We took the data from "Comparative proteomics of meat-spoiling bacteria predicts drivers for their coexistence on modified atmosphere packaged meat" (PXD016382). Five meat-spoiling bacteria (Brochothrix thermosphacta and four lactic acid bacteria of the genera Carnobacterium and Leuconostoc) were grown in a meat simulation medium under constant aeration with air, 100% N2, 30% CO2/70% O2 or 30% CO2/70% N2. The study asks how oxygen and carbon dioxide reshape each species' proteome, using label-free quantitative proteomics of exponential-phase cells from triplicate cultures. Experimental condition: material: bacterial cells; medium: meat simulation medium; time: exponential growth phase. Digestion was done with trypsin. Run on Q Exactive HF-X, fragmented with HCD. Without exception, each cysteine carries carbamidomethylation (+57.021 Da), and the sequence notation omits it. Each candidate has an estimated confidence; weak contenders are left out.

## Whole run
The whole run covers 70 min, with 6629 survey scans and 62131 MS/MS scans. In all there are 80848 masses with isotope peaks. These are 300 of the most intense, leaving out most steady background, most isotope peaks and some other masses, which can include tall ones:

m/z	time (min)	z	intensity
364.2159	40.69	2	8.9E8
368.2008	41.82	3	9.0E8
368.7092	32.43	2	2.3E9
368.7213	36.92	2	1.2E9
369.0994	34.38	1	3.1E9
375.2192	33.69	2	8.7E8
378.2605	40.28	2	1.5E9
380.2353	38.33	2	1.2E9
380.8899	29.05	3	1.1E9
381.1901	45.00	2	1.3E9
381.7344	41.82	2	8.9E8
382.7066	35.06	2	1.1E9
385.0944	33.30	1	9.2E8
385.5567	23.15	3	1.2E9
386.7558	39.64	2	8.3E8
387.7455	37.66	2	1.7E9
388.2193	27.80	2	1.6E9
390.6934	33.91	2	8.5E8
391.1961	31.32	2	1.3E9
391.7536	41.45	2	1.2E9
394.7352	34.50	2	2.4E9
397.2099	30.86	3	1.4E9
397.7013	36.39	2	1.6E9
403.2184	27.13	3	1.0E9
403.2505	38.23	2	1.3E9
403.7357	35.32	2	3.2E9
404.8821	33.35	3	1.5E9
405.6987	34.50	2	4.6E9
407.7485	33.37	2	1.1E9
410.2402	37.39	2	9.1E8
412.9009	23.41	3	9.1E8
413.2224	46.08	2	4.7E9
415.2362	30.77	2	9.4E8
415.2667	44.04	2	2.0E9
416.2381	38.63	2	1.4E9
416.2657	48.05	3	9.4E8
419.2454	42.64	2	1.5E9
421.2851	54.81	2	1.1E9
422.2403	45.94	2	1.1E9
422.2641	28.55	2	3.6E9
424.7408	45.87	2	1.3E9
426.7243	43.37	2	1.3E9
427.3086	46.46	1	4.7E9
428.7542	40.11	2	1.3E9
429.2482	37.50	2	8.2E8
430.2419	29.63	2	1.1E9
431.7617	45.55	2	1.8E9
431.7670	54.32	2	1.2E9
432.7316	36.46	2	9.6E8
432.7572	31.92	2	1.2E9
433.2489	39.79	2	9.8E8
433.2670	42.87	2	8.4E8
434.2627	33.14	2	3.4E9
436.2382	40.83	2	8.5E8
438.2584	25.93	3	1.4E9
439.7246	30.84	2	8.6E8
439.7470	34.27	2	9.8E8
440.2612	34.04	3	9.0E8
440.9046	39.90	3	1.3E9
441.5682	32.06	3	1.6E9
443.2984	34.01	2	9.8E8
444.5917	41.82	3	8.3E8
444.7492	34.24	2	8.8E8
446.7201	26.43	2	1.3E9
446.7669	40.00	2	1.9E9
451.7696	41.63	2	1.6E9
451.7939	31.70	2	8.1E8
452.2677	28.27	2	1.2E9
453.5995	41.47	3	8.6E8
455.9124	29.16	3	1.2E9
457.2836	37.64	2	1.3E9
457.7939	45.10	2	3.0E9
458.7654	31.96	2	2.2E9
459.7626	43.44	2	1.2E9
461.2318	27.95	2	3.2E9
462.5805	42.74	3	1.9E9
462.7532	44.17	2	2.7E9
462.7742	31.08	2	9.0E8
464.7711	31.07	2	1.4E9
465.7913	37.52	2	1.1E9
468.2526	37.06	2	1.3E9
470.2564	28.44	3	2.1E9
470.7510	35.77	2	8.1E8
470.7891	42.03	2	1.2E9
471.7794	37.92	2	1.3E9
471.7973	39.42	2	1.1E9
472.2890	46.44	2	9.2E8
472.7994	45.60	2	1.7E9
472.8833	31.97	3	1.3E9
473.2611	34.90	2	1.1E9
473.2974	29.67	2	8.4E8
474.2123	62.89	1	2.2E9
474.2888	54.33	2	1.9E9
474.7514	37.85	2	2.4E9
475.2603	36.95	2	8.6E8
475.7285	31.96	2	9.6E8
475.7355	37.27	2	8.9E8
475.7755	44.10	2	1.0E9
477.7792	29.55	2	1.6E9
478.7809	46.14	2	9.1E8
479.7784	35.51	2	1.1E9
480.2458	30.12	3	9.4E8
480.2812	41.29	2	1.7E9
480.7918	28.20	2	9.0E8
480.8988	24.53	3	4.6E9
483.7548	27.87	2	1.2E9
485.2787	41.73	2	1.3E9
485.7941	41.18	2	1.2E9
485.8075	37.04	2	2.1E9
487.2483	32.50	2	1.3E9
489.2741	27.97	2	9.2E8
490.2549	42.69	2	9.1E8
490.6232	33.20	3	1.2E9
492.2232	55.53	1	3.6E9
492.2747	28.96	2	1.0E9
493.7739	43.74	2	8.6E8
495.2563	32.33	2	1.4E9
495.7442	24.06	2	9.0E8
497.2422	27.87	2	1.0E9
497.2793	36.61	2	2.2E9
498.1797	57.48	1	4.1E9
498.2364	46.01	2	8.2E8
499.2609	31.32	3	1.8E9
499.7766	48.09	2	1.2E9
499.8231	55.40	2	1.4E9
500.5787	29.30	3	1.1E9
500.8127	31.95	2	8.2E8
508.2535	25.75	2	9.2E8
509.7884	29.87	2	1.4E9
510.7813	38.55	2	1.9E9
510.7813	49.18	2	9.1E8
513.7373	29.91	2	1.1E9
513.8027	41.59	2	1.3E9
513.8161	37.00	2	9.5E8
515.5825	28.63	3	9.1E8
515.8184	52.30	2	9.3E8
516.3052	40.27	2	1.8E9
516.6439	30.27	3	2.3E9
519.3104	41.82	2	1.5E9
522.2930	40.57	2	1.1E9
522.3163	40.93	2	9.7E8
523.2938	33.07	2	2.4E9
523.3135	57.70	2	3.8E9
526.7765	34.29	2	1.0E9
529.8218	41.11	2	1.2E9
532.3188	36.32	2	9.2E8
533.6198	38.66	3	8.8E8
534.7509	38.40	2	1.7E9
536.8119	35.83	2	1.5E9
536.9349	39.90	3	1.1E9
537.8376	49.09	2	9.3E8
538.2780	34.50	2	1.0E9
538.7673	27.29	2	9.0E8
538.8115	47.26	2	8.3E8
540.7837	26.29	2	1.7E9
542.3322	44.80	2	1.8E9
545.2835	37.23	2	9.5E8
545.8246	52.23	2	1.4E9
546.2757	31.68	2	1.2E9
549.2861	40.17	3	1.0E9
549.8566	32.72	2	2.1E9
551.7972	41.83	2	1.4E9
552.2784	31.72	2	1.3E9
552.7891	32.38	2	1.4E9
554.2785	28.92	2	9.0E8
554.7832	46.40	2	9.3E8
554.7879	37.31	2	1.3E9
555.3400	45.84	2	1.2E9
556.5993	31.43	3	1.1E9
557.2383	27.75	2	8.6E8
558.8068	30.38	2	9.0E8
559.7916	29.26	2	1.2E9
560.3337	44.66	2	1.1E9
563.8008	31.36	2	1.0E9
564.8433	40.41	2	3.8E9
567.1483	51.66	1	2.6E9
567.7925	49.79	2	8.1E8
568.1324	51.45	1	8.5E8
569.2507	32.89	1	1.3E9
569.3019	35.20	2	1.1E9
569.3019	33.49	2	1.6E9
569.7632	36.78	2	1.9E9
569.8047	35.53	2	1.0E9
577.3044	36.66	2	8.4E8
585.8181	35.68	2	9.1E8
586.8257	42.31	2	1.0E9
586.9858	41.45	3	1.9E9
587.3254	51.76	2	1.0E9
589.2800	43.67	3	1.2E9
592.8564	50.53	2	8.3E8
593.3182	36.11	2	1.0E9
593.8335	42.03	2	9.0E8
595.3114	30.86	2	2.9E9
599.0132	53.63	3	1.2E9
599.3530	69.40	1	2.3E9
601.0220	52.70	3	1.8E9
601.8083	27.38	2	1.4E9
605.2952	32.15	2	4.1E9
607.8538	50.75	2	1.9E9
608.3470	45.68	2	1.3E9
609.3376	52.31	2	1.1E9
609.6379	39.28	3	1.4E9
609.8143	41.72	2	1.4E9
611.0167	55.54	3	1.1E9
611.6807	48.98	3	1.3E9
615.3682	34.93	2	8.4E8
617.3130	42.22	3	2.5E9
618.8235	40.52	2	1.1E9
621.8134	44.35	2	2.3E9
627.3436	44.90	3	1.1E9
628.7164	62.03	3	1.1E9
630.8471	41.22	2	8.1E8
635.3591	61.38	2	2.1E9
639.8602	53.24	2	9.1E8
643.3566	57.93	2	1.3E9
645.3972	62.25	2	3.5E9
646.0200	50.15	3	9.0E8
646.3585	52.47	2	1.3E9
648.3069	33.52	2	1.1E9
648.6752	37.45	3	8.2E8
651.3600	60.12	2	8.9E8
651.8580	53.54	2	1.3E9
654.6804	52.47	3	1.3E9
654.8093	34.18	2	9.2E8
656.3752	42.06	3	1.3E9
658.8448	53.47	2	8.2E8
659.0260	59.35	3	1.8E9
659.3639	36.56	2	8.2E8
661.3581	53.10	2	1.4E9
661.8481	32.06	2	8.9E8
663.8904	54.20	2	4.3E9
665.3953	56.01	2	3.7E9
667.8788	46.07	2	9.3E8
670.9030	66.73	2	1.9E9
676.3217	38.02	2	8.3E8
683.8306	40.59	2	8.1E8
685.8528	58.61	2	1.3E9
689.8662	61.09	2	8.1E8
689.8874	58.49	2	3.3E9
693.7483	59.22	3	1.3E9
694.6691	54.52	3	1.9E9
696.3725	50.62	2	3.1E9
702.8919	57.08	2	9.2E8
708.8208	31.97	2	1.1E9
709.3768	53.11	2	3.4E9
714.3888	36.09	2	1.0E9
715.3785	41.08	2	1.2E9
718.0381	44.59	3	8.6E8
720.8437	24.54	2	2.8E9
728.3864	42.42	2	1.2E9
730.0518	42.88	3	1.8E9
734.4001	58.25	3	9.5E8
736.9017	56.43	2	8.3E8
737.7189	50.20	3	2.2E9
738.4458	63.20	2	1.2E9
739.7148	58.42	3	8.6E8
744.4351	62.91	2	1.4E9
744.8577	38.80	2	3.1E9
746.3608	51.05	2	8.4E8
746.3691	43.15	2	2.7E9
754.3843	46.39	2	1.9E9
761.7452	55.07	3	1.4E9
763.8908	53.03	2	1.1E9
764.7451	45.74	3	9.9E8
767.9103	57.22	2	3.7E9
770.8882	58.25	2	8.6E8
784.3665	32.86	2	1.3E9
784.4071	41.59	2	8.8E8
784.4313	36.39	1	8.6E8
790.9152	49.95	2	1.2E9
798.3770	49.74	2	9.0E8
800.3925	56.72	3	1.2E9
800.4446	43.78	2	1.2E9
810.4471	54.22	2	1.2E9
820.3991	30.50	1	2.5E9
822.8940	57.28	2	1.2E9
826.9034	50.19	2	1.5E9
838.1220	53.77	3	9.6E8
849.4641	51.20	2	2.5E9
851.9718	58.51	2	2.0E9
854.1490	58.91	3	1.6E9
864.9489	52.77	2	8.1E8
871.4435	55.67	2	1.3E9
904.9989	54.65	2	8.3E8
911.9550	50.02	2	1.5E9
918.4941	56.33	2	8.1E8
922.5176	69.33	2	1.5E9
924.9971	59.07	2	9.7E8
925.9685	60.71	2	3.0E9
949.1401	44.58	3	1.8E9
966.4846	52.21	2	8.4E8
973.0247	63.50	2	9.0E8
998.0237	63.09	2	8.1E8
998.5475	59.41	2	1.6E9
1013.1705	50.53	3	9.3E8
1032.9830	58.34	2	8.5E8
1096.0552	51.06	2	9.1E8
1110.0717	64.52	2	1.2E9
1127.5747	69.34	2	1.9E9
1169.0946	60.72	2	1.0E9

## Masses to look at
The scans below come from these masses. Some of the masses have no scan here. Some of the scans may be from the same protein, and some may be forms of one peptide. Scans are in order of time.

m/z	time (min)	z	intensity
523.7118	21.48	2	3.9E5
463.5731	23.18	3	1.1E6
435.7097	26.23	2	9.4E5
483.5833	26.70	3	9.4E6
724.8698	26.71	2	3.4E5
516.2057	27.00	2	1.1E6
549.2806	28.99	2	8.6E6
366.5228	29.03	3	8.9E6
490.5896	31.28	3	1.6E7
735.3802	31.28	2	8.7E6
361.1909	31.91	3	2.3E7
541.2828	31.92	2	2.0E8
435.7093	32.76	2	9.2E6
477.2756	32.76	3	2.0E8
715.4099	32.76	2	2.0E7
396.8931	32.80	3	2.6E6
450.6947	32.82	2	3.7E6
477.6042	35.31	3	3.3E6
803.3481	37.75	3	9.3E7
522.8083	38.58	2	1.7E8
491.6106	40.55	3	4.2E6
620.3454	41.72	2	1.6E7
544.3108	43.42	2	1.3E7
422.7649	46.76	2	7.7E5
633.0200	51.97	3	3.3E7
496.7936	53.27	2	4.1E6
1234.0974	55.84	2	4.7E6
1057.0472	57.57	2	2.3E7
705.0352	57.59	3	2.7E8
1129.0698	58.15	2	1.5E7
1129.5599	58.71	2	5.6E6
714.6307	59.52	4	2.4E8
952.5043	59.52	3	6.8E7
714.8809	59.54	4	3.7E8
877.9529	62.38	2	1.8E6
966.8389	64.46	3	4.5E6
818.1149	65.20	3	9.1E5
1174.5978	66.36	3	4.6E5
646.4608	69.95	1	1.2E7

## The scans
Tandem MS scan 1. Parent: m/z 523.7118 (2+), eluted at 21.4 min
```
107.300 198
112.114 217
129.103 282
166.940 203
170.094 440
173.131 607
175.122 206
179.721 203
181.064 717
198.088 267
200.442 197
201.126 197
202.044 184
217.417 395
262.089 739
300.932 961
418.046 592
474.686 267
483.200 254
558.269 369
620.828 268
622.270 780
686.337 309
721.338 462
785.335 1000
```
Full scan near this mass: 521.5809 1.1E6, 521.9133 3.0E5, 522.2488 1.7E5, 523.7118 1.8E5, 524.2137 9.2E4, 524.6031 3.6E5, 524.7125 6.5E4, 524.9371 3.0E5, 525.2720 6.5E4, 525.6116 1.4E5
Annotation:
m/z 175.122: y1
m/z 198.088: b2-CH4SO
m/z 262.089: b2
m/z 622.270: y5
m/z 785.335: y6
Suggested sequence: NM[Oxidation]YGM[Oxidation]NER, highly likely, 90%

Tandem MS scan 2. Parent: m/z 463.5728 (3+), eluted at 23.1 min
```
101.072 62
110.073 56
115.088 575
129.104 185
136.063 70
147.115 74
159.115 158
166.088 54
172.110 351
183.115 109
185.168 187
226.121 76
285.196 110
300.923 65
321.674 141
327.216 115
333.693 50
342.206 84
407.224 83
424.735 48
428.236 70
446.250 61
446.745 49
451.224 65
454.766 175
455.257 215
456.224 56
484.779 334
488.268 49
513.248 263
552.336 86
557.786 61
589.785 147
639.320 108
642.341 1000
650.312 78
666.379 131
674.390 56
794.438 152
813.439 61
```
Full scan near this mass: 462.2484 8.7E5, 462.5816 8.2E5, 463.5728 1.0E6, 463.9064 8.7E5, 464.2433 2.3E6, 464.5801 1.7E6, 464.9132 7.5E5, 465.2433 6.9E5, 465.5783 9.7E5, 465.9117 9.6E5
Annotation:
m/z 110.073: imm. H
m/z 226.121: int. APG
m/z 321.674: b6^2+
m/z 451.224: y9^2+
m/z 456.224: y4
m/z 488.268: b4
m/z 513.248: y5
m/z 642.341: b6
m/z 650.312: y6
Suggested sequence: RPYAPGPHGPN[Ammonia-loss]SR, about even, 40%

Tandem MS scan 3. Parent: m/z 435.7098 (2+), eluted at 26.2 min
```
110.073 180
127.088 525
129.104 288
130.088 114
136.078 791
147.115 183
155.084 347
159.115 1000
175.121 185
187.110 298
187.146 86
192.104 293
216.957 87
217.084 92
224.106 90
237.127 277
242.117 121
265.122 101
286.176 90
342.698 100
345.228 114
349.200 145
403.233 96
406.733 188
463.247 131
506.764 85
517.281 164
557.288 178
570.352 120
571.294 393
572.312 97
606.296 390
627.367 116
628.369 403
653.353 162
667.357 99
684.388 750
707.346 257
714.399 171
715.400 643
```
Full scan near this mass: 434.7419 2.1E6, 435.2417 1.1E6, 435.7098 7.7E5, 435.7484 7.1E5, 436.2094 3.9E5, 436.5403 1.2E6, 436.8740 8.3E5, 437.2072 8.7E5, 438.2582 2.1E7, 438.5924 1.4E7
Annotation:
m/z 130.088: y1-NH3
m/z 136.078: imm. Y
m/z 147.115: y1
m/z 237.127: a2
m/z 265.122: b2
m/z 606.296: y5
m/z 707.346: y6
Suggested sequence: YTGPSW[Dioxidation]K, less likely, 25%

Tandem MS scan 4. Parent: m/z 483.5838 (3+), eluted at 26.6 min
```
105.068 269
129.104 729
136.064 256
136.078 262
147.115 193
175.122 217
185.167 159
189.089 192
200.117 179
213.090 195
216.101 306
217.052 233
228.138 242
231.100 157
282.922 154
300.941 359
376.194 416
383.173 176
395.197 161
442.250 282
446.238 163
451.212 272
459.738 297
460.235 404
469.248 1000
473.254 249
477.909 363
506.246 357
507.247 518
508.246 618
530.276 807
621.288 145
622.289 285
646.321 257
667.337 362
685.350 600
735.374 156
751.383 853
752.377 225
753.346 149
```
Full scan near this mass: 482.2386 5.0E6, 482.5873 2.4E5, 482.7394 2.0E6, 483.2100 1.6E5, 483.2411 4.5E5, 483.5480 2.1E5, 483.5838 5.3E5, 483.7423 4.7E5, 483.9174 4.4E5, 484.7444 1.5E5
Annotation:
m/z 136.078: imm. Y
m/z 175.122: y1
m/z 200.117: b1
m/z 459.738: y9^2+
m/z 460.235: b3
m/z 473.254: y4
m/z 477.909: p-NH3^3+
m/z 530.276: y5
m/z 667.337: y6
m/z 685.350: b6
Suggested sequence: [Carbamyl]-RPYAPGPHGPNSR, highly likely, 85%

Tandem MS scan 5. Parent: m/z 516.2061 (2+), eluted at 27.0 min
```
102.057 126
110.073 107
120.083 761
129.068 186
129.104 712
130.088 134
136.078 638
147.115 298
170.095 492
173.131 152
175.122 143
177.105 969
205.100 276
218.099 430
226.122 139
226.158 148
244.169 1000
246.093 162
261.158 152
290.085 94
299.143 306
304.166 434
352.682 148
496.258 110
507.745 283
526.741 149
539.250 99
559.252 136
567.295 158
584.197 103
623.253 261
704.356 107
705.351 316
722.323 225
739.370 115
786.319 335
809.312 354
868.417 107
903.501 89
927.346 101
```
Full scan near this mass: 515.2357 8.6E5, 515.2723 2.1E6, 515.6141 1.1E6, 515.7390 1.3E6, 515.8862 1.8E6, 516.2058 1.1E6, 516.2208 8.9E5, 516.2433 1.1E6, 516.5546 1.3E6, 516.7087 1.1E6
Annotation:
m/z 102.057: imm. E
m/z 136.078: imm. Y
m/z 175.122: y1
m/z 218.099: a2
m/z 246.093: b2
m/z 304.166: y2
m/z 559.252: y5-CH4SO
m/z 623.253: y5
m/z 722.323: y6-CH4SO
m/z 786.319: y6
Suggested sequence: NMYGM[Oxidation]N[Deamidated]ER, almost certain, 99%

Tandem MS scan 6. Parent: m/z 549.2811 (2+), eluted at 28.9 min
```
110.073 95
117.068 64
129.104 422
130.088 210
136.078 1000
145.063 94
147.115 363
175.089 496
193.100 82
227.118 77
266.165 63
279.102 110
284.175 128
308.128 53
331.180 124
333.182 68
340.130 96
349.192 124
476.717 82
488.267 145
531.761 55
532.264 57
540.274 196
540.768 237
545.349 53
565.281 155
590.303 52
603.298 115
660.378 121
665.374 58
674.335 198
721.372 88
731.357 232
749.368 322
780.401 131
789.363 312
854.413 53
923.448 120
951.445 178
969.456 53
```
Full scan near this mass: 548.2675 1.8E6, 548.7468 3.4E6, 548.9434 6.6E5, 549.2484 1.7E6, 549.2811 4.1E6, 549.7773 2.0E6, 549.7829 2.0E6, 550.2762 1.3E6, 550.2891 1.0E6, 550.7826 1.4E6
Annotation:
m/z 129.104: y1-H2O
m/z 130.088: y1-NH3
m/z 136.078: imm. Y
m/z 147.115: y1
m/z 227.118: b2-NH3
m/z 331.180: y2-H2O
m/z 349.192: y2
m/z 540.274: p-H2O^2+
m/z 540.768: p-NH3^2+
m/z 565.281: b5
m/z 590.303: y5
m/z 721.372: a7
m/z 731.357: b7-H2O
m/z 749.368: b7
m/z 854.413: y7
m/z 923.448: a8
m/z 951.445: b8
Suggested sequence: SRYTGPSW[Oxidation]K, highly likely, 90%

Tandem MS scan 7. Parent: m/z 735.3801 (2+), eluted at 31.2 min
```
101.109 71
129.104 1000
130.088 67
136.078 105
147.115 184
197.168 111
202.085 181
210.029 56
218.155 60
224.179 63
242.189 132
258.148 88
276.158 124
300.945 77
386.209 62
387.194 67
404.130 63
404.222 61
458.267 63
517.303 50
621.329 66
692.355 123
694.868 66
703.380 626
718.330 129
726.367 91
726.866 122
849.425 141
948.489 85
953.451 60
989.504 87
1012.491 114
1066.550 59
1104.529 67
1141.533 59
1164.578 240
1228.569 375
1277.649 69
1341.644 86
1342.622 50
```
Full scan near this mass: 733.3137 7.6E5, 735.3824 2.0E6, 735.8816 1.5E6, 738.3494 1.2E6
Annotation:
m/z 101.109: a1
m/z 129.104: y1-H2O
m/z 130.088: y1-NH3
m/z 136.078: imm. Y
m/z 147.115: y1
m/z 224.179: b2-H2O
m/z 242.189: b2
m/z 258.148: y2-H2O
m/z 276.158: y2
m/z 386.209: y3-H2O
m/z 387.194: y3-NH3
m/z 404.222: y3
m/z 458.267: b4
m/z 517.303: y4
m/z 621.329: b5
m/z 703.380: p-CH4SO^2+
m/z 726.367: p-H2O^2+
m/z 726.866: p-NH3^2+
m/z 849.425: y7
m/z 948.489: y8-CH4SO
m/z 953.451: b8
m/z 1012.491: y8
m/z 1141.533: y9
m/z 1228.569: y10
m/z 1277.649: y11-CH4SO
m/z 1341.644: y11
Suggested sequence: KISEYGM[Oxidation]QLQEK, almost certain, 99%

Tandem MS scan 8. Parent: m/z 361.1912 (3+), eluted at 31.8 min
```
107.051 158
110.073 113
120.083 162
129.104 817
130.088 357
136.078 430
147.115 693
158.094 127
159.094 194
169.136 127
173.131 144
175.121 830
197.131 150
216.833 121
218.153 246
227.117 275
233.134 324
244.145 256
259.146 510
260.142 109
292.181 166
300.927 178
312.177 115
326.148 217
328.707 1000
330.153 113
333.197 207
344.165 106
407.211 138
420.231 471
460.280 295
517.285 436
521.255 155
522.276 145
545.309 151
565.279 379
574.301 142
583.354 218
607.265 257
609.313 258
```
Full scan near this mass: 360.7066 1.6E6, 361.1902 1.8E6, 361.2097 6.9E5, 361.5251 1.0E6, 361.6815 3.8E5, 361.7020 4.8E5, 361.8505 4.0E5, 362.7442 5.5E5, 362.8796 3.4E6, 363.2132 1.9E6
Compared with scan 6, this peptide measures about 16.00 Da lighter. Shared peaks include scan 6's b5 and y1. Shifted by that mass: scan 6's y2 to 333.197, y5 to 574.301.
Annotation:
m/z 129.104: y1-H2O
m/z 130.088: y1-NH3
m/z 136.078: imm. Y
m/z 147.115: y1
m/z 159.094: imm. W
m/z 227.117: b2-NH3
m/z 244.145: b2
m/z 259.146: y4^2+
m/z 333.197: y2
m/z 407.211: b3
m/z 420.231: y3
m/z 517.285: y4
m/z 565.279: b5
m/z 574.301: y5
Suggested sequence: SRYTGPSWK, almost certain, 99%

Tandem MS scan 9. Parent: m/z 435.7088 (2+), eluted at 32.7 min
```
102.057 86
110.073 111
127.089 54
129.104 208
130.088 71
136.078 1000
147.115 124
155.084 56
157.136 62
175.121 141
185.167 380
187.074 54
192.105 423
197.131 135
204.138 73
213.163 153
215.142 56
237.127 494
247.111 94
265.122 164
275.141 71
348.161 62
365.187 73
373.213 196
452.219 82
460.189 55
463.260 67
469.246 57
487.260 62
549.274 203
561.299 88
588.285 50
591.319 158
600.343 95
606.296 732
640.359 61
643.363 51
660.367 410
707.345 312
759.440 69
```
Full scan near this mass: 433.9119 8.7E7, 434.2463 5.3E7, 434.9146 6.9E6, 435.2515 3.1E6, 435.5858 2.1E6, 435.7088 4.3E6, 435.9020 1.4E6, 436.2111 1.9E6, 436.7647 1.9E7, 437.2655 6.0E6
Annotation:
m/z 127.089: int. GP-CO
m/z 129.104: y1-H2O
m/z 130.088: y1-NH3
m/z 136.078: imm. Y
m/z 147.115: y1
m/z 155.084: int. GP
m/z 237.127: a2
m/z 247.111: b2-H2O
m/z 265.122: b2
m/z 275.141: y4^2+
m/z 348.161: y2-NH3
m/z 365.187: y2
m/z 452.219: y3
m/z 460.189: int. GPSW[Dioxidation]
m/z 549.274: y4
m/z 588.285: y5-H2O
m/z 606.296: y5
m/z 707.345: y6
Suggested sequence: YTGPSW[Dioxidation]K, highly likely, 90%

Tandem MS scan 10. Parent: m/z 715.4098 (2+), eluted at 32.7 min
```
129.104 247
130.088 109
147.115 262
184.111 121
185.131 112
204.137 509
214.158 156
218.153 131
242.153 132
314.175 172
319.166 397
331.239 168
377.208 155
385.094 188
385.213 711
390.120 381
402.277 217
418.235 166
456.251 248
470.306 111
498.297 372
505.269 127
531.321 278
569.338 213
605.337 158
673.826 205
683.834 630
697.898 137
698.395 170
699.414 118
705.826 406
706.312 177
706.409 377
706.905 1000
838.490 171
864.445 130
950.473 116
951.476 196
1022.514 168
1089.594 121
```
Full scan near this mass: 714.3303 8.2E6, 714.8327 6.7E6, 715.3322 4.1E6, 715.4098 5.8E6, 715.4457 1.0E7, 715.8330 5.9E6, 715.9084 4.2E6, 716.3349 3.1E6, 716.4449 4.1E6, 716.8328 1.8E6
Annotation:
m/z 129.104: y1-H2O
m/z 130.088: y1-NH3
m/z 147.115: y1
m/z 204.137: y2
m/z 214.158: a2
m/z 242.153: b2
m/z 319.166: y3
m/z 385.213: int. LVDG
m/z 418.235: y4
m/z 531.321: y5
m/z 605.337: b11-NH3^2+
m/z 706.409: p-H2O^2+
m/z 838.490: y8
m/z 1089.594: y10
Suggested sequence: QLVNHGHILVDGK, almost certain, 99%

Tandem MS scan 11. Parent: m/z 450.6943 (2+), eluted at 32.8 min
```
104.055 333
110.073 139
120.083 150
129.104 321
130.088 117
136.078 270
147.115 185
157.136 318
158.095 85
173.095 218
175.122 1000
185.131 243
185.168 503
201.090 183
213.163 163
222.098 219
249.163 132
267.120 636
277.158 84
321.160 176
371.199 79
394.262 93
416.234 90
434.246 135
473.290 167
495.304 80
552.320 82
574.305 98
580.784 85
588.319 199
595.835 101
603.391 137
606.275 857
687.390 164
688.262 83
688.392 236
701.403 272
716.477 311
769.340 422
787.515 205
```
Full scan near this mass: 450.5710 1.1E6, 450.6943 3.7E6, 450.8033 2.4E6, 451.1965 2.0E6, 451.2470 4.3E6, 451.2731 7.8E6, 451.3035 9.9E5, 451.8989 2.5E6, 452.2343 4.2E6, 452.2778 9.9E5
Annotation:
m/z 104.055: imm. M
m/z 136.078: imm. Y
m/z 158.095: y1-NH3
m/z 175.122: y1
m/z 267.120: a2
m/z 606.275: y5
m/z 769.340: y6
Suggested sequence: MYGMNER, highly likely, 90%

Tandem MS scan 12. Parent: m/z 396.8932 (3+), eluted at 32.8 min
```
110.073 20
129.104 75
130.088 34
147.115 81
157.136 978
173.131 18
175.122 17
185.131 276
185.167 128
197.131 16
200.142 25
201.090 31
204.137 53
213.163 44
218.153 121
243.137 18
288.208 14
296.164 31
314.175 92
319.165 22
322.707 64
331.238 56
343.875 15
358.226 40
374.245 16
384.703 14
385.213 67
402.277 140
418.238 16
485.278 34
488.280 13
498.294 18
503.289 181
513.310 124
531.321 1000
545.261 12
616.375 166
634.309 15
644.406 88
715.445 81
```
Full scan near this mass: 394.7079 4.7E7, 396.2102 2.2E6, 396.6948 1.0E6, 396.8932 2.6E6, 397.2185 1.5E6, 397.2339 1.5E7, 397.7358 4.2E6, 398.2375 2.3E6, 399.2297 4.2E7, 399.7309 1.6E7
Relative to scan 10, the neutral mass is about 241.15 Da lighter. Shared peaks include that scan's y1, y2, y3, y4 and y5.
Annotation:
m/z 110.073: imm. H
m/z 129.104: y1-H2O
m/z 130.088: y1-NH3
m/z 147.115: y1
m/z 204.137: y2
m/z 319.165: y3
m/z 322.707: y6^2+
m/z 385.213: int. LVDG
m/z 418.238: y4
m/z 488.280: y9^2+
m/z 513.310: y5-H2O
m/z 531.321: y5
m/z 545.261: b5
m/z 644.406: y6
Suggested sequence: VNHGHILVDGK, almost certain, 99%

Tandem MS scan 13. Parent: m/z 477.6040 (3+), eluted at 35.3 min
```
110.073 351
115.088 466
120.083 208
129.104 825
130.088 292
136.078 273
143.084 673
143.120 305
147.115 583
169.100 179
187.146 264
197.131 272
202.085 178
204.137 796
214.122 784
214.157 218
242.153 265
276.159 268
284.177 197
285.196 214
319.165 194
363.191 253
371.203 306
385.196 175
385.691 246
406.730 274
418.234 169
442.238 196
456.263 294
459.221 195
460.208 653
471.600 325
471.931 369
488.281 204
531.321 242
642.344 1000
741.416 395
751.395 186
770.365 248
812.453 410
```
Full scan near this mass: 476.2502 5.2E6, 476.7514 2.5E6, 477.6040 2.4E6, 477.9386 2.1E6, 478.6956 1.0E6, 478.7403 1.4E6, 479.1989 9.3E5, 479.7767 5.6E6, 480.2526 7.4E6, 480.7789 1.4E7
Relative to scan 10, the neutral mass is about 0.99 Da heavier. The peaks in common include scan 10's b2, y1, y2, y3, y4 and y5.
Annotation:
m/z 110.073: imm. H
m/z 129.104: y1-H2O
m/z 130.088: y1-NH3
m/z 147.115: y1
m/z 204.137: y2
m/z 214.157: a2
m/z 242.153: b2
m/z 319.165: y3
m/z 385.196: b7-H2O^2+
m/z 385.691: b7-NH3^2+
m/z 418.234: y4
m/z 471.600: p-H2O^3+
m/z 471.931: p-NH3^3+
m/z 488.281: y9^2+
m/z 531.321: y5
m/z 770.365: b7-NH3
Suggested sequence: QLVN[Deamidated]HGHILVDGK, highly likely, 95%

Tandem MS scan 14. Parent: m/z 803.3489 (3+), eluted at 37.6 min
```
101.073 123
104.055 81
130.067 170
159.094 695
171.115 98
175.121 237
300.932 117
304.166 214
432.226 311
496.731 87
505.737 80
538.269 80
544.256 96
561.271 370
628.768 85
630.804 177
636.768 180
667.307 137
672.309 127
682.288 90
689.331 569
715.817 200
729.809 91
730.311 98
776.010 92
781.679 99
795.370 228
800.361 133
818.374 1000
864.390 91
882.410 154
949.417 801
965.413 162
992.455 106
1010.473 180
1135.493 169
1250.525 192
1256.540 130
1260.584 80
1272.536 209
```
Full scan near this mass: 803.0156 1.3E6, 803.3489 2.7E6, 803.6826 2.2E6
Annotation: no assignments
Suggested sequence: unidentified

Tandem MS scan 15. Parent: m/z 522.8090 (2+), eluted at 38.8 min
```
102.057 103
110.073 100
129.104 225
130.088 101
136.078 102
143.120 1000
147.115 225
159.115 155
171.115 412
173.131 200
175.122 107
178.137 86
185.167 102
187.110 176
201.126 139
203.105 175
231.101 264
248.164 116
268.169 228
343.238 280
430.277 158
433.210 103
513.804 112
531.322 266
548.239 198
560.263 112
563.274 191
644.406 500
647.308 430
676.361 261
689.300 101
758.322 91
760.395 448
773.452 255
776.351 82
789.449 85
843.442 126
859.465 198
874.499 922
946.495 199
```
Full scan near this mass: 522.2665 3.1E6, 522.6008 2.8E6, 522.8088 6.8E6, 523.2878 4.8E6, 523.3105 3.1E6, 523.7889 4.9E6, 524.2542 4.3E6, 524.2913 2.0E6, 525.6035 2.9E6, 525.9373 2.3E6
Annotation:
m/z 102.057: imm. E
m/z 129.104: y1-H2O
m/z 130.088: y1-NH3
m/z 143.120: a2
m/z 147.115: y1
m/z 171.115: b2
m/z 173.131: int. VT-CO
m/z 201.126: int. VT
m/z 203.105: int. TE-CO
m/z 231.101: int. TE
m/z 343.238: y3
m/z 513.804: p-H2O^2+
m/z 531.322: y5
m/z 644.406: y6
m/z 773.452: y7
m/z 874.499: y8
Suggested sequence: AVTELTSPVK, almost certain, 99%
Further peaks fit a co-eluting peptide: VSVLVDEER [z=2] - y1 175.122, b2 187.110, y3 433.210, y4 548.239, y5 647.308, y6 760.395, y7 859.465, y8 946.495

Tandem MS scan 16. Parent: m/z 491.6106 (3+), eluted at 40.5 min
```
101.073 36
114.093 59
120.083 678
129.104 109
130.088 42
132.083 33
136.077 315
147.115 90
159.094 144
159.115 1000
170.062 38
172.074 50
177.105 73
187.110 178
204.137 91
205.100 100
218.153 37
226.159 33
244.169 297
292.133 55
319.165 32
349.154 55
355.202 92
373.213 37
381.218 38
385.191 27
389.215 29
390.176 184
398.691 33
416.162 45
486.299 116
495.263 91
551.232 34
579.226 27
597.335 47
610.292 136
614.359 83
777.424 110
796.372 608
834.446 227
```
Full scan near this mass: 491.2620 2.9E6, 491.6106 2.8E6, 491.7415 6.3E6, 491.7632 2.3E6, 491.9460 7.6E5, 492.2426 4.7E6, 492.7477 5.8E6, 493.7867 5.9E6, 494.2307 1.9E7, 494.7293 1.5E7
Annotation: no assignments
Suggested sequence: no confident match

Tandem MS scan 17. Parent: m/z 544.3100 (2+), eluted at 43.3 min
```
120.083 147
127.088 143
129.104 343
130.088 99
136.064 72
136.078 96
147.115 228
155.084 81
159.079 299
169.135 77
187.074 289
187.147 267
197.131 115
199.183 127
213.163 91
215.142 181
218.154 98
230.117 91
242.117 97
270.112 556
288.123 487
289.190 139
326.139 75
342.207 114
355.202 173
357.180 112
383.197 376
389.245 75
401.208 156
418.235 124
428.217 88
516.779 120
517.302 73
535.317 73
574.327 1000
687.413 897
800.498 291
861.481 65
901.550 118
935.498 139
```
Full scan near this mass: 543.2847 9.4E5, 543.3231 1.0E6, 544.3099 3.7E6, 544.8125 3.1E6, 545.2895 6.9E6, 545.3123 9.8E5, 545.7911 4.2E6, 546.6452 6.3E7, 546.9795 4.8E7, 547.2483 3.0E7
Annotation:
m/z 129.104: y1-H2O
m/z 130.088: y1-NH3
m/z 147.115: y1
m/z 159.079: a2
m/z 187.074: b2
m/z 187.147: int. TL-CO
m/z 197.131: int. TL-H2O
m/z 215.142: int. TL
m/z 218.154: y2
m/z 270.112: b3-H2O
m/z 288.123: b3
m/z 289.190: y3
m/z 357.180: int. GVEA
m/z 383.197: b4-H2O
m/z 401.208: b4
m/z 418.235: y4
m/z 517.302: y5
m/z 574.327: y6
m/z 687.413: y7
m/z 800.498: y8
m/z 901.550: y9
Suggested sequence: DATLIGVEAAK, almost certain, 99%

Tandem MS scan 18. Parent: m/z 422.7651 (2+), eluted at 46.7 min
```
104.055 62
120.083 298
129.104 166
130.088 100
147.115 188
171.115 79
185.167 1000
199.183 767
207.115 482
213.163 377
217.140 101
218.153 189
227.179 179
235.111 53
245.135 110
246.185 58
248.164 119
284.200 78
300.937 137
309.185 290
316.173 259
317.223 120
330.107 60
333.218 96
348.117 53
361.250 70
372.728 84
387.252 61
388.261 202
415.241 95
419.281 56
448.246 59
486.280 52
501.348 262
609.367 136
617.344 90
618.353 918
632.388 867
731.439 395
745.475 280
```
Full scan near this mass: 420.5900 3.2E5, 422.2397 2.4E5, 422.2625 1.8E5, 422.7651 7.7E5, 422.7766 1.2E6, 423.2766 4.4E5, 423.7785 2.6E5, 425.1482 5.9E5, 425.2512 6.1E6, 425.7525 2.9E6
Annotation:
m/z 129.104: y1-H2O
m/z 130.088: y1-NH3
m/z 147.115: y1
m/z 199.183: a2
m/z 227.179: b2
m/z 246.185: y2
m/z 284.200: b3
m/z 333.218: y3
m/z 448.246: y4
m/z 618.353: y6
m/z 731.439: y7
Suggested sequence: ILGLDSVK, almost certain, 99%
Further peaks fit a co-eluting peptide: VLMLAVAK [z=2] - b2 213.163, y2 218.153, y3 317.223, y4 388.261, y5 501.348, y6 632.388, y7 745.475

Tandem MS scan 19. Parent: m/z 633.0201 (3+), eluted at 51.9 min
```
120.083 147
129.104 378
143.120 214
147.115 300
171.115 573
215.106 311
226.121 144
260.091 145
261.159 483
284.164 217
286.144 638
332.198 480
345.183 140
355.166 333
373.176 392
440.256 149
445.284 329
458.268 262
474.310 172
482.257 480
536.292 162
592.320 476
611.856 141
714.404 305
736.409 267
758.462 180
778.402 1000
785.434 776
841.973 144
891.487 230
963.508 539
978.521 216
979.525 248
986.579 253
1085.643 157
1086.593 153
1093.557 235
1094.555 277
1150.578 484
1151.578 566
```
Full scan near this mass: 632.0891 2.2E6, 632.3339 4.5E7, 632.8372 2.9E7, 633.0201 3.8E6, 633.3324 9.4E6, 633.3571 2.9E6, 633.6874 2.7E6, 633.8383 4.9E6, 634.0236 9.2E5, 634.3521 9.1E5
Annotation:
m/z 215.106: b2
m/z 474.310: y4
m/z 611.856: y11^2+
m/z 758.462: y7
m/z 785.434: y14^2+
m/z 841.973: y15^2+
m/z 986.579: y9
m/z 1085.643: y10
Suggested sequence: VDIPSYHVEVGQVISVR, highly likely, 90%

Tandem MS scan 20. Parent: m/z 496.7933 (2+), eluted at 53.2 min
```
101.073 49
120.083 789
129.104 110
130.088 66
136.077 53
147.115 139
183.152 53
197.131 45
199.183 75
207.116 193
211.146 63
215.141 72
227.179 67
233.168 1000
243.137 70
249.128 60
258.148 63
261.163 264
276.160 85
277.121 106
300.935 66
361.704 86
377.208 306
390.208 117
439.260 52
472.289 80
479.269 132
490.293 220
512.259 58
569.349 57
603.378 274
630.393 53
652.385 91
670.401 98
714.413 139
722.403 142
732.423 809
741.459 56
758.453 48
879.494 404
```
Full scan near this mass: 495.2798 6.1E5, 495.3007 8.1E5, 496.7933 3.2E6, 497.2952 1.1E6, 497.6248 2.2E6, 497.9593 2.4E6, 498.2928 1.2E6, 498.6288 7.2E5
Annotation:
m/z 120.083: imm. F
m/z 129.104: y1-H2O
m/z 130.088: y1-NH3
m/z 147.115: y1
m/z 197.131: int. LT-H2O
m/z 199.183: int. IL-CO
m/z 215.141: int. LT
m/z 227.179: int. IL
m/z 233.168: a2
m/z 243.137: int. EI
m/z 249.128: int. FE-CO
m/z 258.148: y2-H2O
m/z 261.163: b2
m/z 276.160: y2
m/z 277.121: int. FE
m/z 377.208: y3
m/z 390.208: b3
m/z 490.293: y4
m/z 603.378: y5
m/z 714.413: y6-H2O
m/z 732.423: y6
m/z 879.494: y7
Suggested sequence: LFEILTEK, almost certain, 99%
Further peaks fit a co-eluting peptide: RILGETVPLMSFK [z=3] - y4 512.259, b5 569.349, b6 670.401, y6 722.403

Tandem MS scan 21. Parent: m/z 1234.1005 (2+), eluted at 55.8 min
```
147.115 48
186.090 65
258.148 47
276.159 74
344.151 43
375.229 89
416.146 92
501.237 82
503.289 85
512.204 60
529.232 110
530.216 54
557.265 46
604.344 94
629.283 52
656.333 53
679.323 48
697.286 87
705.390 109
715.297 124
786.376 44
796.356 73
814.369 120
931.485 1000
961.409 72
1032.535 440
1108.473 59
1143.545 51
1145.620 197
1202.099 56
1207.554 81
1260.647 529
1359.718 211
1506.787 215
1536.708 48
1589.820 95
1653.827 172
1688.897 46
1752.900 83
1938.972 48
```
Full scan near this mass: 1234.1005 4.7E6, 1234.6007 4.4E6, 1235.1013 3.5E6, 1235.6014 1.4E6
Annotation:
m/z 147.115: y1
m/z 186.090: b2
m/z 258.148: y2-H2O
m/z 276.159: y2
m/z 344.151: int. DDL
m/z 375.229: y3
m/z 416.146: b4
m/z 501.237: a5
m/z 503.289: y4
m/z 512.204: b5-NH3
m/z 529.232: b5
m/z 557.265: int. PETTQ
m/z 604.344: y5
m/z 656.333: int. PETTQV
m/z 697.286: b7-H2O
m/z 705.390: y6
m/z 715.297: b7
m/z 786.376: a8
m/z 796.356: b8-H2O
m/z 814.369: b8
m/z 931.485: y8
m/z 961.409: b9
m/z 1032.535: y9
m/z 1108.473: b10
m/z 1143.545: b11-CH4SO
m/z 1145.620: y10
m/z 1202.099: p-CH4SO^2+
m/z 1207.554: b11
m/z 1260.647: y11
m/z 1359.718: y12
m/z 1506.787: y13
m/z 1536.708: b14
m/z 1589.820: y14-CH4SO
m/z 1653.827: y14
m/z 1688.897: y15-CH4SO
m/z 1752.900: y15
m/z 1938.972: y17
Suggested sequence: GQDDLGEVM[Oxidation]FVDLTPETTQVEK, almost certain, 99%

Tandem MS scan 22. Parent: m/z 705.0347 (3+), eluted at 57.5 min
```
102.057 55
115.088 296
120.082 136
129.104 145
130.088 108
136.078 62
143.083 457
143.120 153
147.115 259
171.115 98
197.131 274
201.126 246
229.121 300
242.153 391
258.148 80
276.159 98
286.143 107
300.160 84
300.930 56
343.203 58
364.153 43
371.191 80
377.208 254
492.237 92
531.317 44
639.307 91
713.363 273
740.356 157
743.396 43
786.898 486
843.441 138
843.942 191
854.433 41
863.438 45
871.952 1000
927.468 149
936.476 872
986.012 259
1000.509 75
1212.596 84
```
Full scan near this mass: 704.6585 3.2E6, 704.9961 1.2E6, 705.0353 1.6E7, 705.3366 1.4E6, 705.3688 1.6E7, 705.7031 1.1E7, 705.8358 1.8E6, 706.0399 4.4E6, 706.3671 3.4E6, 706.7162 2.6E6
Annotation:
m/z 102.057: imm. E
m/z 115.088: a2
m/z 120.082: imm. F
m/z 129.104: y1-H2O
m/z 130.088: y1-NH3
m/z 143.083: b2
m/z 143.120: int. AV-CO
m/z 147.115: y1
m/z 171.115: int. AV
m/z 201.126: int. VE-CO
m/z 229.121: int. VE
m/z 242.153: b3
m/z 258.148: y2-H2O
m/z 276.159: y2
m/z 286.143: int. VEG
m/z 300.160: int. AVE
m/z 364.153: int. TFD
m/z 377.208: y3
m/z 492.237: y4
m/z 639.307: y5
m/z 713.363: y12^2+
m/z 740.356: y6
m/z 786.898: y13^2+
m/z 843.441: y14^2+
m/z 843.942: y14^2+ 13C
m/z 863.438: y15-NH3^2+
m/z 871.952: y15^2+
m/z 927.468: y16-H2O^2+
m/z 936.476: y16^2+
m/z 986.012: y17^2+
m/z 1000.509: y8
m/z 1212.596: y10
Suggested sequence: AAVEGLFGRPDFITFDTEK, almost certain, 99%

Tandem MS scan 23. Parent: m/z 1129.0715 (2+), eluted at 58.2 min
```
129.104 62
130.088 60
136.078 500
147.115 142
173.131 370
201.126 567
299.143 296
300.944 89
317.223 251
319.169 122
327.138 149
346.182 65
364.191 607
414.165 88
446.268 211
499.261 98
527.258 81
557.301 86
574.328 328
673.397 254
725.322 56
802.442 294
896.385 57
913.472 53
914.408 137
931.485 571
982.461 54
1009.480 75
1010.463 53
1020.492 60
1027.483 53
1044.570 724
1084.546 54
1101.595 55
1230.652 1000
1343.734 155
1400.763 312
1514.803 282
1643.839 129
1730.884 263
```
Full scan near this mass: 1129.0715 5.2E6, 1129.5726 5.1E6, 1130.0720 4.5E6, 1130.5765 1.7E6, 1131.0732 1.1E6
Annotation:
m/z 129.104: y1-H2O
m/z 130.088: y1-NH3
m/z 136.078: imm. Y
m/z 147.115: y1
m/z 173.131: a2
m/z 201.126: b2
m/z 299.143: int. YY-CO
m/z 317.223: y3
m/z 327.138: int. YY
m/z 346.182: b3-H2O
m/z 364.191: b3
m/z 446.268: y4
m/z 499.261: a4
m/z 527.258: b4
m/z 557.301: y5-NH3
m/z 574.328: y5
m/z 673.397: y6
m/z 725.322: b6-H2O
m/z 802.442: y7
m/z 896.385: b8-H2O
m/z 913.472: y8-H2O
m/z 914.408: b8
m/z 931.485: y8
m/z 1009.480: b9-H2O
m/z 1010.463: b9-NH3
m/z 1020.492: y17-NH3^2+
m/z 1027.483: b9
m/z 1044.570: y9
m/z 1230.652: y10
m/z 1343.734: y11
m/z 1400.763: y12
m/z 1514.803: y13
m/z 1643.839: y14
m/z 1730.884: y15
Suggested sequence: TVYYSENGLWLEEVQEGIK, almost certain, 99%

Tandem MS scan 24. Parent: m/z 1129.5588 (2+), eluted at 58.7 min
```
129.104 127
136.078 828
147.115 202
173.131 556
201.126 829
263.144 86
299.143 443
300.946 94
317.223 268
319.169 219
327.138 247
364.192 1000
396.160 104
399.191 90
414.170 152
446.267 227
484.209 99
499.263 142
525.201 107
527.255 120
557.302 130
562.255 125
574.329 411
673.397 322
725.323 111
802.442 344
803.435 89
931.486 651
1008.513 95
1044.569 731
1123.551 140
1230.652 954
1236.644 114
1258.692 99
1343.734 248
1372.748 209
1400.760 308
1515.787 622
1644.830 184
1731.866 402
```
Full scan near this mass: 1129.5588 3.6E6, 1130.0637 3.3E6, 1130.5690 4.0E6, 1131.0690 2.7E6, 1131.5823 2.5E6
Against scan 23, the neutral mass is about 0.97 Da heavier. The peaks in common include that scan's y5, y6, y7, y8, y9, y10, y11 and y12. Shifted by that mass: that scan's y13 to 1515.787, y14 to 1644.830, y15 to 1731.866.
Annotation:
m/z 129.104: y1-H2O
m/z 136.078: imm. Y
m/z 147.115: y1
m/z 173.131: a2
m/z 201.126: b2
m/z 263.144: int. VY
m/z 299.143: int. YY-CO
m/z 317.223: y3
m/z 327.138: int. YY
m/z 364.192: b3
m/z 396.160: int. YYS-H2O
m/z 414.170: int. YYS
m/z 446.267: y4
m/z 499.263: a4
m/z 527.255: b4
m/z 557.302: y5-NH3
m/z 574.329: y5
m/z 673.397: y6
m/z 725.323: b6-H2O
m/z 802.442: y7
m/z 931.486: y8
m/z 1044.569: y9
m/z 1230.652: y10
m/z 1343.734: y11
m/z 1400.760: y12
m/z 1515.787: y13
m/z 1644.830: y14
m/z 1731.866: y15
Suggested sequence: TVYYSEN[Deamidated]GLWLEEVQEGIK, almost certain, 99%

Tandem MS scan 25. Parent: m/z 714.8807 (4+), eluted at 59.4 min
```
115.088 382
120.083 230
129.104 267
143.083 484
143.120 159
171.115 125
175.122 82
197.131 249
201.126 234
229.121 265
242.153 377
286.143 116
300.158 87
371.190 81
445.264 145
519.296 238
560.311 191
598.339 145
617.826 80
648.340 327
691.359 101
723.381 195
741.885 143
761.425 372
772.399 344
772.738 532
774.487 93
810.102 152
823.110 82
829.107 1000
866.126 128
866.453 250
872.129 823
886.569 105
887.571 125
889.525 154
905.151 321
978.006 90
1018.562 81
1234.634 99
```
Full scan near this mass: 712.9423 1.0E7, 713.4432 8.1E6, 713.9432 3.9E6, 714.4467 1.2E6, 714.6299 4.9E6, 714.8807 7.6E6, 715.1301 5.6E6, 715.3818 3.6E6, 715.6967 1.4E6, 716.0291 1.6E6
Annotation:
m/z 115.088: a2
m/z 120.083: imm. F
m/z 143.083: b2
m/z 143.120: int. AV-CO
m/z 171.115: int. AV
m/z 175.122: y1
m/z 201.126: int. SL
m/z 229.121: int. VE
m/z 242.153: b3
m/z 286.143: int. VEG
m/z 300.158: int. AVE
m/z 445.264: y8^2+
m/z 519.296: y5
m/z 560.311: y10^2+
m/z 617.826: y11^2+
m/z 648.340: y6
m/z 691.359: y12^2+
m/z 723.381: y19^3+
m/z 741.885: y13^2+
m/z 761.425: y7
m/z 772.399: y20^3+
m/z 772.738: y20^3+ 13C
m/z 810.102: y21^3+
m/z 829.107: y22^3+
m/z 872.129: y23^3+
m/z 889.525: y8
m/z 905.151: y24^3+
m/z 978.006: y17^2+
m/z 1018.562: y9
m/z 1234.634: y11
Suggested sequence: AAVEGLFGRPDFITFDTEKLEGSLSR isolated at M+1, almost certain, 99%

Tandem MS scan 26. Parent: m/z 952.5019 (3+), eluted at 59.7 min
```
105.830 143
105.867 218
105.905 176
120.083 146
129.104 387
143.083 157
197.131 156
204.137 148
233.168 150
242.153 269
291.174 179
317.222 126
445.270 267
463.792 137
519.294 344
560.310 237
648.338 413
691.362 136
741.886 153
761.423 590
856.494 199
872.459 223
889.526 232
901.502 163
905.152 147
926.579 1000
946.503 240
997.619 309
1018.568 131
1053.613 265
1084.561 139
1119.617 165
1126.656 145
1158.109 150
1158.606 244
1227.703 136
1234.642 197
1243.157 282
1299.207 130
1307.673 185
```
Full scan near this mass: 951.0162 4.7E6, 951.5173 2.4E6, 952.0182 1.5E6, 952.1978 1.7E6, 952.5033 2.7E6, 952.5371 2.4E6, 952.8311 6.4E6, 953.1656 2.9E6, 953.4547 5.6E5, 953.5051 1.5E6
Relative to scan 22, this peptide measures about 742.40 Da heavier. Shared peaks include that scan's b2 and b3. Shifted by that mass, divided by the ion's charge: that scan's y1 to 889.526 (y8 here), y2 to 1018.568 (y9 here), y3 to 1119.617 (y10 here), y4 to 1234.642 (y11 here), y12^2+ to 1084.561 (y19^2+ here).
Annotation:
m/z 120.083: imm. F
m/z 143.083: b2
m/z 242.153: b3
m/z 445.270: y8^2+
m/z 519.294: y5
m/z 560.310: y10^2+
m/z 648.338: y6
m/z 691.362: y12^2+
m/z 741.886: y13^2+
m/z 761.423: y7
m/z 889.526: y8
m/z 901.502: b9
m/z 946.503: p-H2O^3+
m/z 1018.568: y9
m/z 1084.561: y19^2+
m/z 1119.617: y10
m/z 1158.109: y20^2+
m/z 1158.606: y20^2+ 13C
m/z 1234.642: y11
m/z 1243.157: y22^2+
m/z 1307.673: y23^2+
Suggested sequence: AAVEGLFGRPDFITFDTEKLEGSLSR, almost certain, 99%

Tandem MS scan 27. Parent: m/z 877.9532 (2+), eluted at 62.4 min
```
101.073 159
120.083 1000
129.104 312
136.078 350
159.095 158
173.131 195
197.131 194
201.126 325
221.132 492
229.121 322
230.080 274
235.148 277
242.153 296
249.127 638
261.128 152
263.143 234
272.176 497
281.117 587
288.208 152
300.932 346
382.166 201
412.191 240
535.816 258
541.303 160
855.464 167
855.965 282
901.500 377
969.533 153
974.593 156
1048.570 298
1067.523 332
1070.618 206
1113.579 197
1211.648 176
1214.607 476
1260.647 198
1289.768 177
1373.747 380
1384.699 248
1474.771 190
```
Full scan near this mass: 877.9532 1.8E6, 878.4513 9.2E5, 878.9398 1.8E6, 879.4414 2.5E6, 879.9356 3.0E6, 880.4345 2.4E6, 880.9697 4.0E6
Compared with scan 22, this peptide measures about 358.19 Da lighter. Shared peaks include that scan's b3. Moved by the same mass: that scan's y5 to 281.117 (y2 here), y6 to 382.166 (y3 here).
Annotation:
m/z 120.083: imm. F
m/z 242.153: b3
m/z 281.117: y2
m/z 382.166: y3
m/z 541.303: b6
m/z 901.500: b9
m/z 1067.523: y9
m/z 1113.579: b11
m/z 1214.607: y10
m/z 1260.647: b12
m/z 1373.747: b13
m/z 1384.699: y12
m/z 1474.771: b14
Suggested sequence: AAVEGLFGRPDFITFD, almost certain, 99%

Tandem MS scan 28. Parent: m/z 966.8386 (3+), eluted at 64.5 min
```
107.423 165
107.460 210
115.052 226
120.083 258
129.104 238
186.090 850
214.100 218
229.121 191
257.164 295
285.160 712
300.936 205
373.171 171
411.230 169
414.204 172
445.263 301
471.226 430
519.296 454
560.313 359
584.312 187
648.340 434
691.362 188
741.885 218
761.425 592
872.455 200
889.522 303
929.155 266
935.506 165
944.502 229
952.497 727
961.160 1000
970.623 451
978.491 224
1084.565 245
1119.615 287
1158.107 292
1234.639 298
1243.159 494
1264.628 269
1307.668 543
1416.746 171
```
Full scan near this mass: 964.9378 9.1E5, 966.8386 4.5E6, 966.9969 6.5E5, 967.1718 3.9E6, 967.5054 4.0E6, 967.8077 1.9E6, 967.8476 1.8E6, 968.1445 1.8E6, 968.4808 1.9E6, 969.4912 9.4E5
Against scan 26, the neutral mass is about 43.01 Da heavier. Recurring here: that scan's y10^2+, y11, y12^2+, y13^2+, y19^2+, y20^2+, y22^2+ and y23^2+. Shifted by that mass: scan 26's b2 to 186.090, b3 to 285.160, b9 to 944.502.
Annotation:
m/z 115.052: b1
m/z 120.083: imm. F
m/z 186.090: b2
m/z 229.121: int. VE
m/z 257.164: a3
m/z 285.160: b3
m/z 414.204: b4
m/z 445.263: y8^2+
m/z 471.226: b5
m/z 519.296: y5
m/z 560.313: y10^2+
m/z 584.312: b6
m/z 648.340: y6
m/z 691.362: y12^2+
m/z 741.885: y13^2+
m/z 761.425: y7
m/z 889.522: y8
m/z 944.502: b9
m/z 961.160: p-NH3^3+
m/z 1084.565: y19^2+
m/z 1119.615: y10
m/z 1158.107: y20^2+
m/z 1234.639: y11
m/z 1243.159: y22^2+
m/z 1307.668: y23^2+
m/z 1416.746: b13
Suggested sequence: [Carbamyl]-AAVEGLFGRPDFITFDTEKLEGSLSR, highly likely, 90%

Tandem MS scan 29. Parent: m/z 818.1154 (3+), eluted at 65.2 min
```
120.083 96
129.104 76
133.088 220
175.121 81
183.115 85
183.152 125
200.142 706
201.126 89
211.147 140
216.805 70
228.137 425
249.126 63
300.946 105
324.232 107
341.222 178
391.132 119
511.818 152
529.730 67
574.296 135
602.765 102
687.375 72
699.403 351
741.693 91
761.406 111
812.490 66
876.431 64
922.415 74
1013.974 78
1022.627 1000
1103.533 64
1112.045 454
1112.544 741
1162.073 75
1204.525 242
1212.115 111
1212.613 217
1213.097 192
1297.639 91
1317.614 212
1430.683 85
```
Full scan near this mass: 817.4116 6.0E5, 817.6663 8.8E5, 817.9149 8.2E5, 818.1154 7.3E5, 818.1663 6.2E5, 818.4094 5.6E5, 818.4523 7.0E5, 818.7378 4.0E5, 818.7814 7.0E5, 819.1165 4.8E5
Annotation:
m/z 175.121: y1
m/z 324.232: int. LIP
m/z 511.818: y8^2+
m/z 529.730: b9-H2O^2+
m/z 602.765: b11^2+
m/z 699.403: y5
m/z 812.490: y6
m/z 1022.627: y8
m/z 1204.525: b11
m/z 1317.614: b12
m/z 1430.683: b13
Suggested sequence: KWDEDTATEAGLIPLLPLWQR, highly likely, 90%

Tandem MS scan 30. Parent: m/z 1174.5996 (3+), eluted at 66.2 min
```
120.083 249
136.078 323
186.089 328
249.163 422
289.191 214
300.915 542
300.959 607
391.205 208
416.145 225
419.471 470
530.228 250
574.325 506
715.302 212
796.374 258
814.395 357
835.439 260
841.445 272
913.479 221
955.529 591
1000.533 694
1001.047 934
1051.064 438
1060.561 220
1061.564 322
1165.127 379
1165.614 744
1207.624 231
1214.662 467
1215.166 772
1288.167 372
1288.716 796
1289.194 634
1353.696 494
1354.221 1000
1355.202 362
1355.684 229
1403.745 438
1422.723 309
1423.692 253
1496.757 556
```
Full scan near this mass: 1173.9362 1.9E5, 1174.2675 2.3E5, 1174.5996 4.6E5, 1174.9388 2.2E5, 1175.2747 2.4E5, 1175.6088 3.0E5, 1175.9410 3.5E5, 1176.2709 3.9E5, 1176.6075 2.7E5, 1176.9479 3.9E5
Annotation:
m/z 120.083: imm. F
m/z 186.089: b2
m/z 289.191: y3
m/z 416.145: b4
m/z 574.325: y6
m/z 715.302: b7
m/z 955.529: y10-NH3
m/z 1000.533: y19^2+
m/z 1051.064: y20^2+
m/z 1165.127: y22^2+
m/z 1214.662: y23^2+
m/z 1215.166: y23^2+ 13C
m/z 1288.167: y24^2+
m/z 1353.696: y25^2+
Suggested sequence: GQDDLGEVMFVDLTPETTQVEKDATLIGVEAAK isolated at M+2, highly likely, 85% or GQDDLGEVMFVDLTPETTQ[Deamidated]VEKDATLIGVEAAK isolated at M+1, less likely, 5%
A deamidated peptide is hard to tell from a heavier isotope of the unmodified one.

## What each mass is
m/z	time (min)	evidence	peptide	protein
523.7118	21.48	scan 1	NM[Oxidation]YGM[Oxidation]NER	rpsD
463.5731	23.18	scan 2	RPYAPGPHGPN[Ammonia-loss]SR (only a guess)	rpsD, if the peptide is right
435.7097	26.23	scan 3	YTGPSW[Dioxidation]K (only a guess)	rpsD, if the peptide is right
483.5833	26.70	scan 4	[Carbamyl]-RPYAPGPHGPNSR	rpsD
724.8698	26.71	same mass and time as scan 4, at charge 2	[Carbamyl]-RPYAPGPHGPNSR	rpsD
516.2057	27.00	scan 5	NMYGM[Oxidation]N[Deamidated]ER	rpsD
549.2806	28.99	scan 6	SRYTGPSW[Oxidation]K	rpsD
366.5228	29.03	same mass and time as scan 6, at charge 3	SRYTGPSW[Oxidation]K	rpsD
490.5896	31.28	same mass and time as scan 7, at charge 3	KISEYGM[Oxidation]QLQEK	rpsD
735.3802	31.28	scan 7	KISEYGM[Oxidation]QLQEK	rpsD
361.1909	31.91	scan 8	SRYTGPSWK	rpsD
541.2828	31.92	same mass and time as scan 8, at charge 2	SRYTGPSWK	rpsD
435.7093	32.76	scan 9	YTGPSW[Dioxidation]K	rpsD
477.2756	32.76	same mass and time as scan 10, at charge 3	QLVNHGHILVDGK	rpsD
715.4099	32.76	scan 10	QLVNHGHILVDGK	rpsD
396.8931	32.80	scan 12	VNHGHILVDGK	rpsD
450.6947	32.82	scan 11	MYGMNER	rpsD
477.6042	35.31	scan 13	QLVN[Deamidated]HGHILVDGK	rpsD
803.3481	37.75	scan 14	unknown	-
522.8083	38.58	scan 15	AVTELTSPVK	Glycine cleavage system protein H (A0AAW9K459)
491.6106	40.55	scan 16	unknown	-
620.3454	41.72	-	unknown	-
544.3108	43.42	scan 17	DATLIGVEAAK	Glycine cleavage system protein H (A0AAW9K459)
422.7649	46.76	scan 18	ILGLDSVK	ABC transporter ATP-binding protein (A0AAW9JSC8)
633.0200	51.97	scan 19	VDIPSYHVEVGQVISVR	rpsD
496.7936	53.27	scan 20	LFEILTEK	ABC transporter ATP-binding protein (A0AAW9JSC8)
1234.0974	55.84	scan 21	GQDDLGEVM[Oxidation]FVDLTPETTQVEK	Glycine cleavage system protein H (A0AAW9K459)
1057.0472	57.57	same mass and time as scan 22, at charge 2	AAVEGLFGRPDFITFDTEK	rpsD
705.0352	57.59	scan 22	AAVEGLFGRPDFITFDTEK	rpsD
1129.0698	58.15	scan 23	TVYYSENGLWLEEVQEGIK	Glycine cleavage system protein H (A0AAW9K459)
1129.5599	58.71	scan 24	TVYYSEN[Deamidated]GLWLEEVQEGIK	Glycine cleavage system protein H (A0AAW9K459)
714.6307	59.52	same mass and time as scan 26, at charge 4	AAVEGLFGRPDFITFDTEKLEGSLSR	rpsD
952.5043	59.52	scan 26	AAVEGLFGRPDFITFDTEKLEGSLSR	rpsD
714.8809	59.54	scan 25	AAVEGLFGRPDFITFDTEKLEGSLSR isolated at M+1	rpsD
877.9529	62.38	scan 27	AAVEGLFGRPDFITFD	rpsD
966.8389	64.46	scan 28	[Carbamyl]-AAVEGLFGRPDFITFDTEKLEGSLSR	rpsD
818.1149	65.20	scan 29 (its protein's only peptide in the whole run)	KWDEDTATEAGLIPLLPLWQR	Diphthine--ammonia ligase (A0AAW9K7D1) (rests on one peptide)
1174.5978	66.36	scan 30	GQDDLGEVMFVDLTPETTQVEKDATLIGVEAAK isolated at M+2	Glycine cleavage system protein H (A0AAW9K459)
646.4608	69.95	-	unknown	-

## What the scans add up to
- Scans 1, 4, 5, 6, 7, 8, 9, 10, 11, 12, 13, 19, 22, 25, 26, 27 and 28: 12 peptides of Small ribosomal subunit protein uS4 (rpsD, A0AAW9JZZ5). These scans cover residues 2-10, 29-41, 43-54, 59-66, 113-125, 127-143 and 154-179 of its 201 residues. Scans 2 and 3 may belong here too.
- Scans 15, 17, 21, 23, 24 and 30: 5 peptides of Glycine cleavage system protein H (RAK27_00460, A0AAW9K459). These scans cover residues 2-20 and 27-69 of its 114 residues.
- Scans 18 and 20: 2 peptides of ABC transporter ATP-binding protein (RAK27_05950, A0AAW9JSC8). These scans cover residues 62-69 and 169-176 of its 295 residues.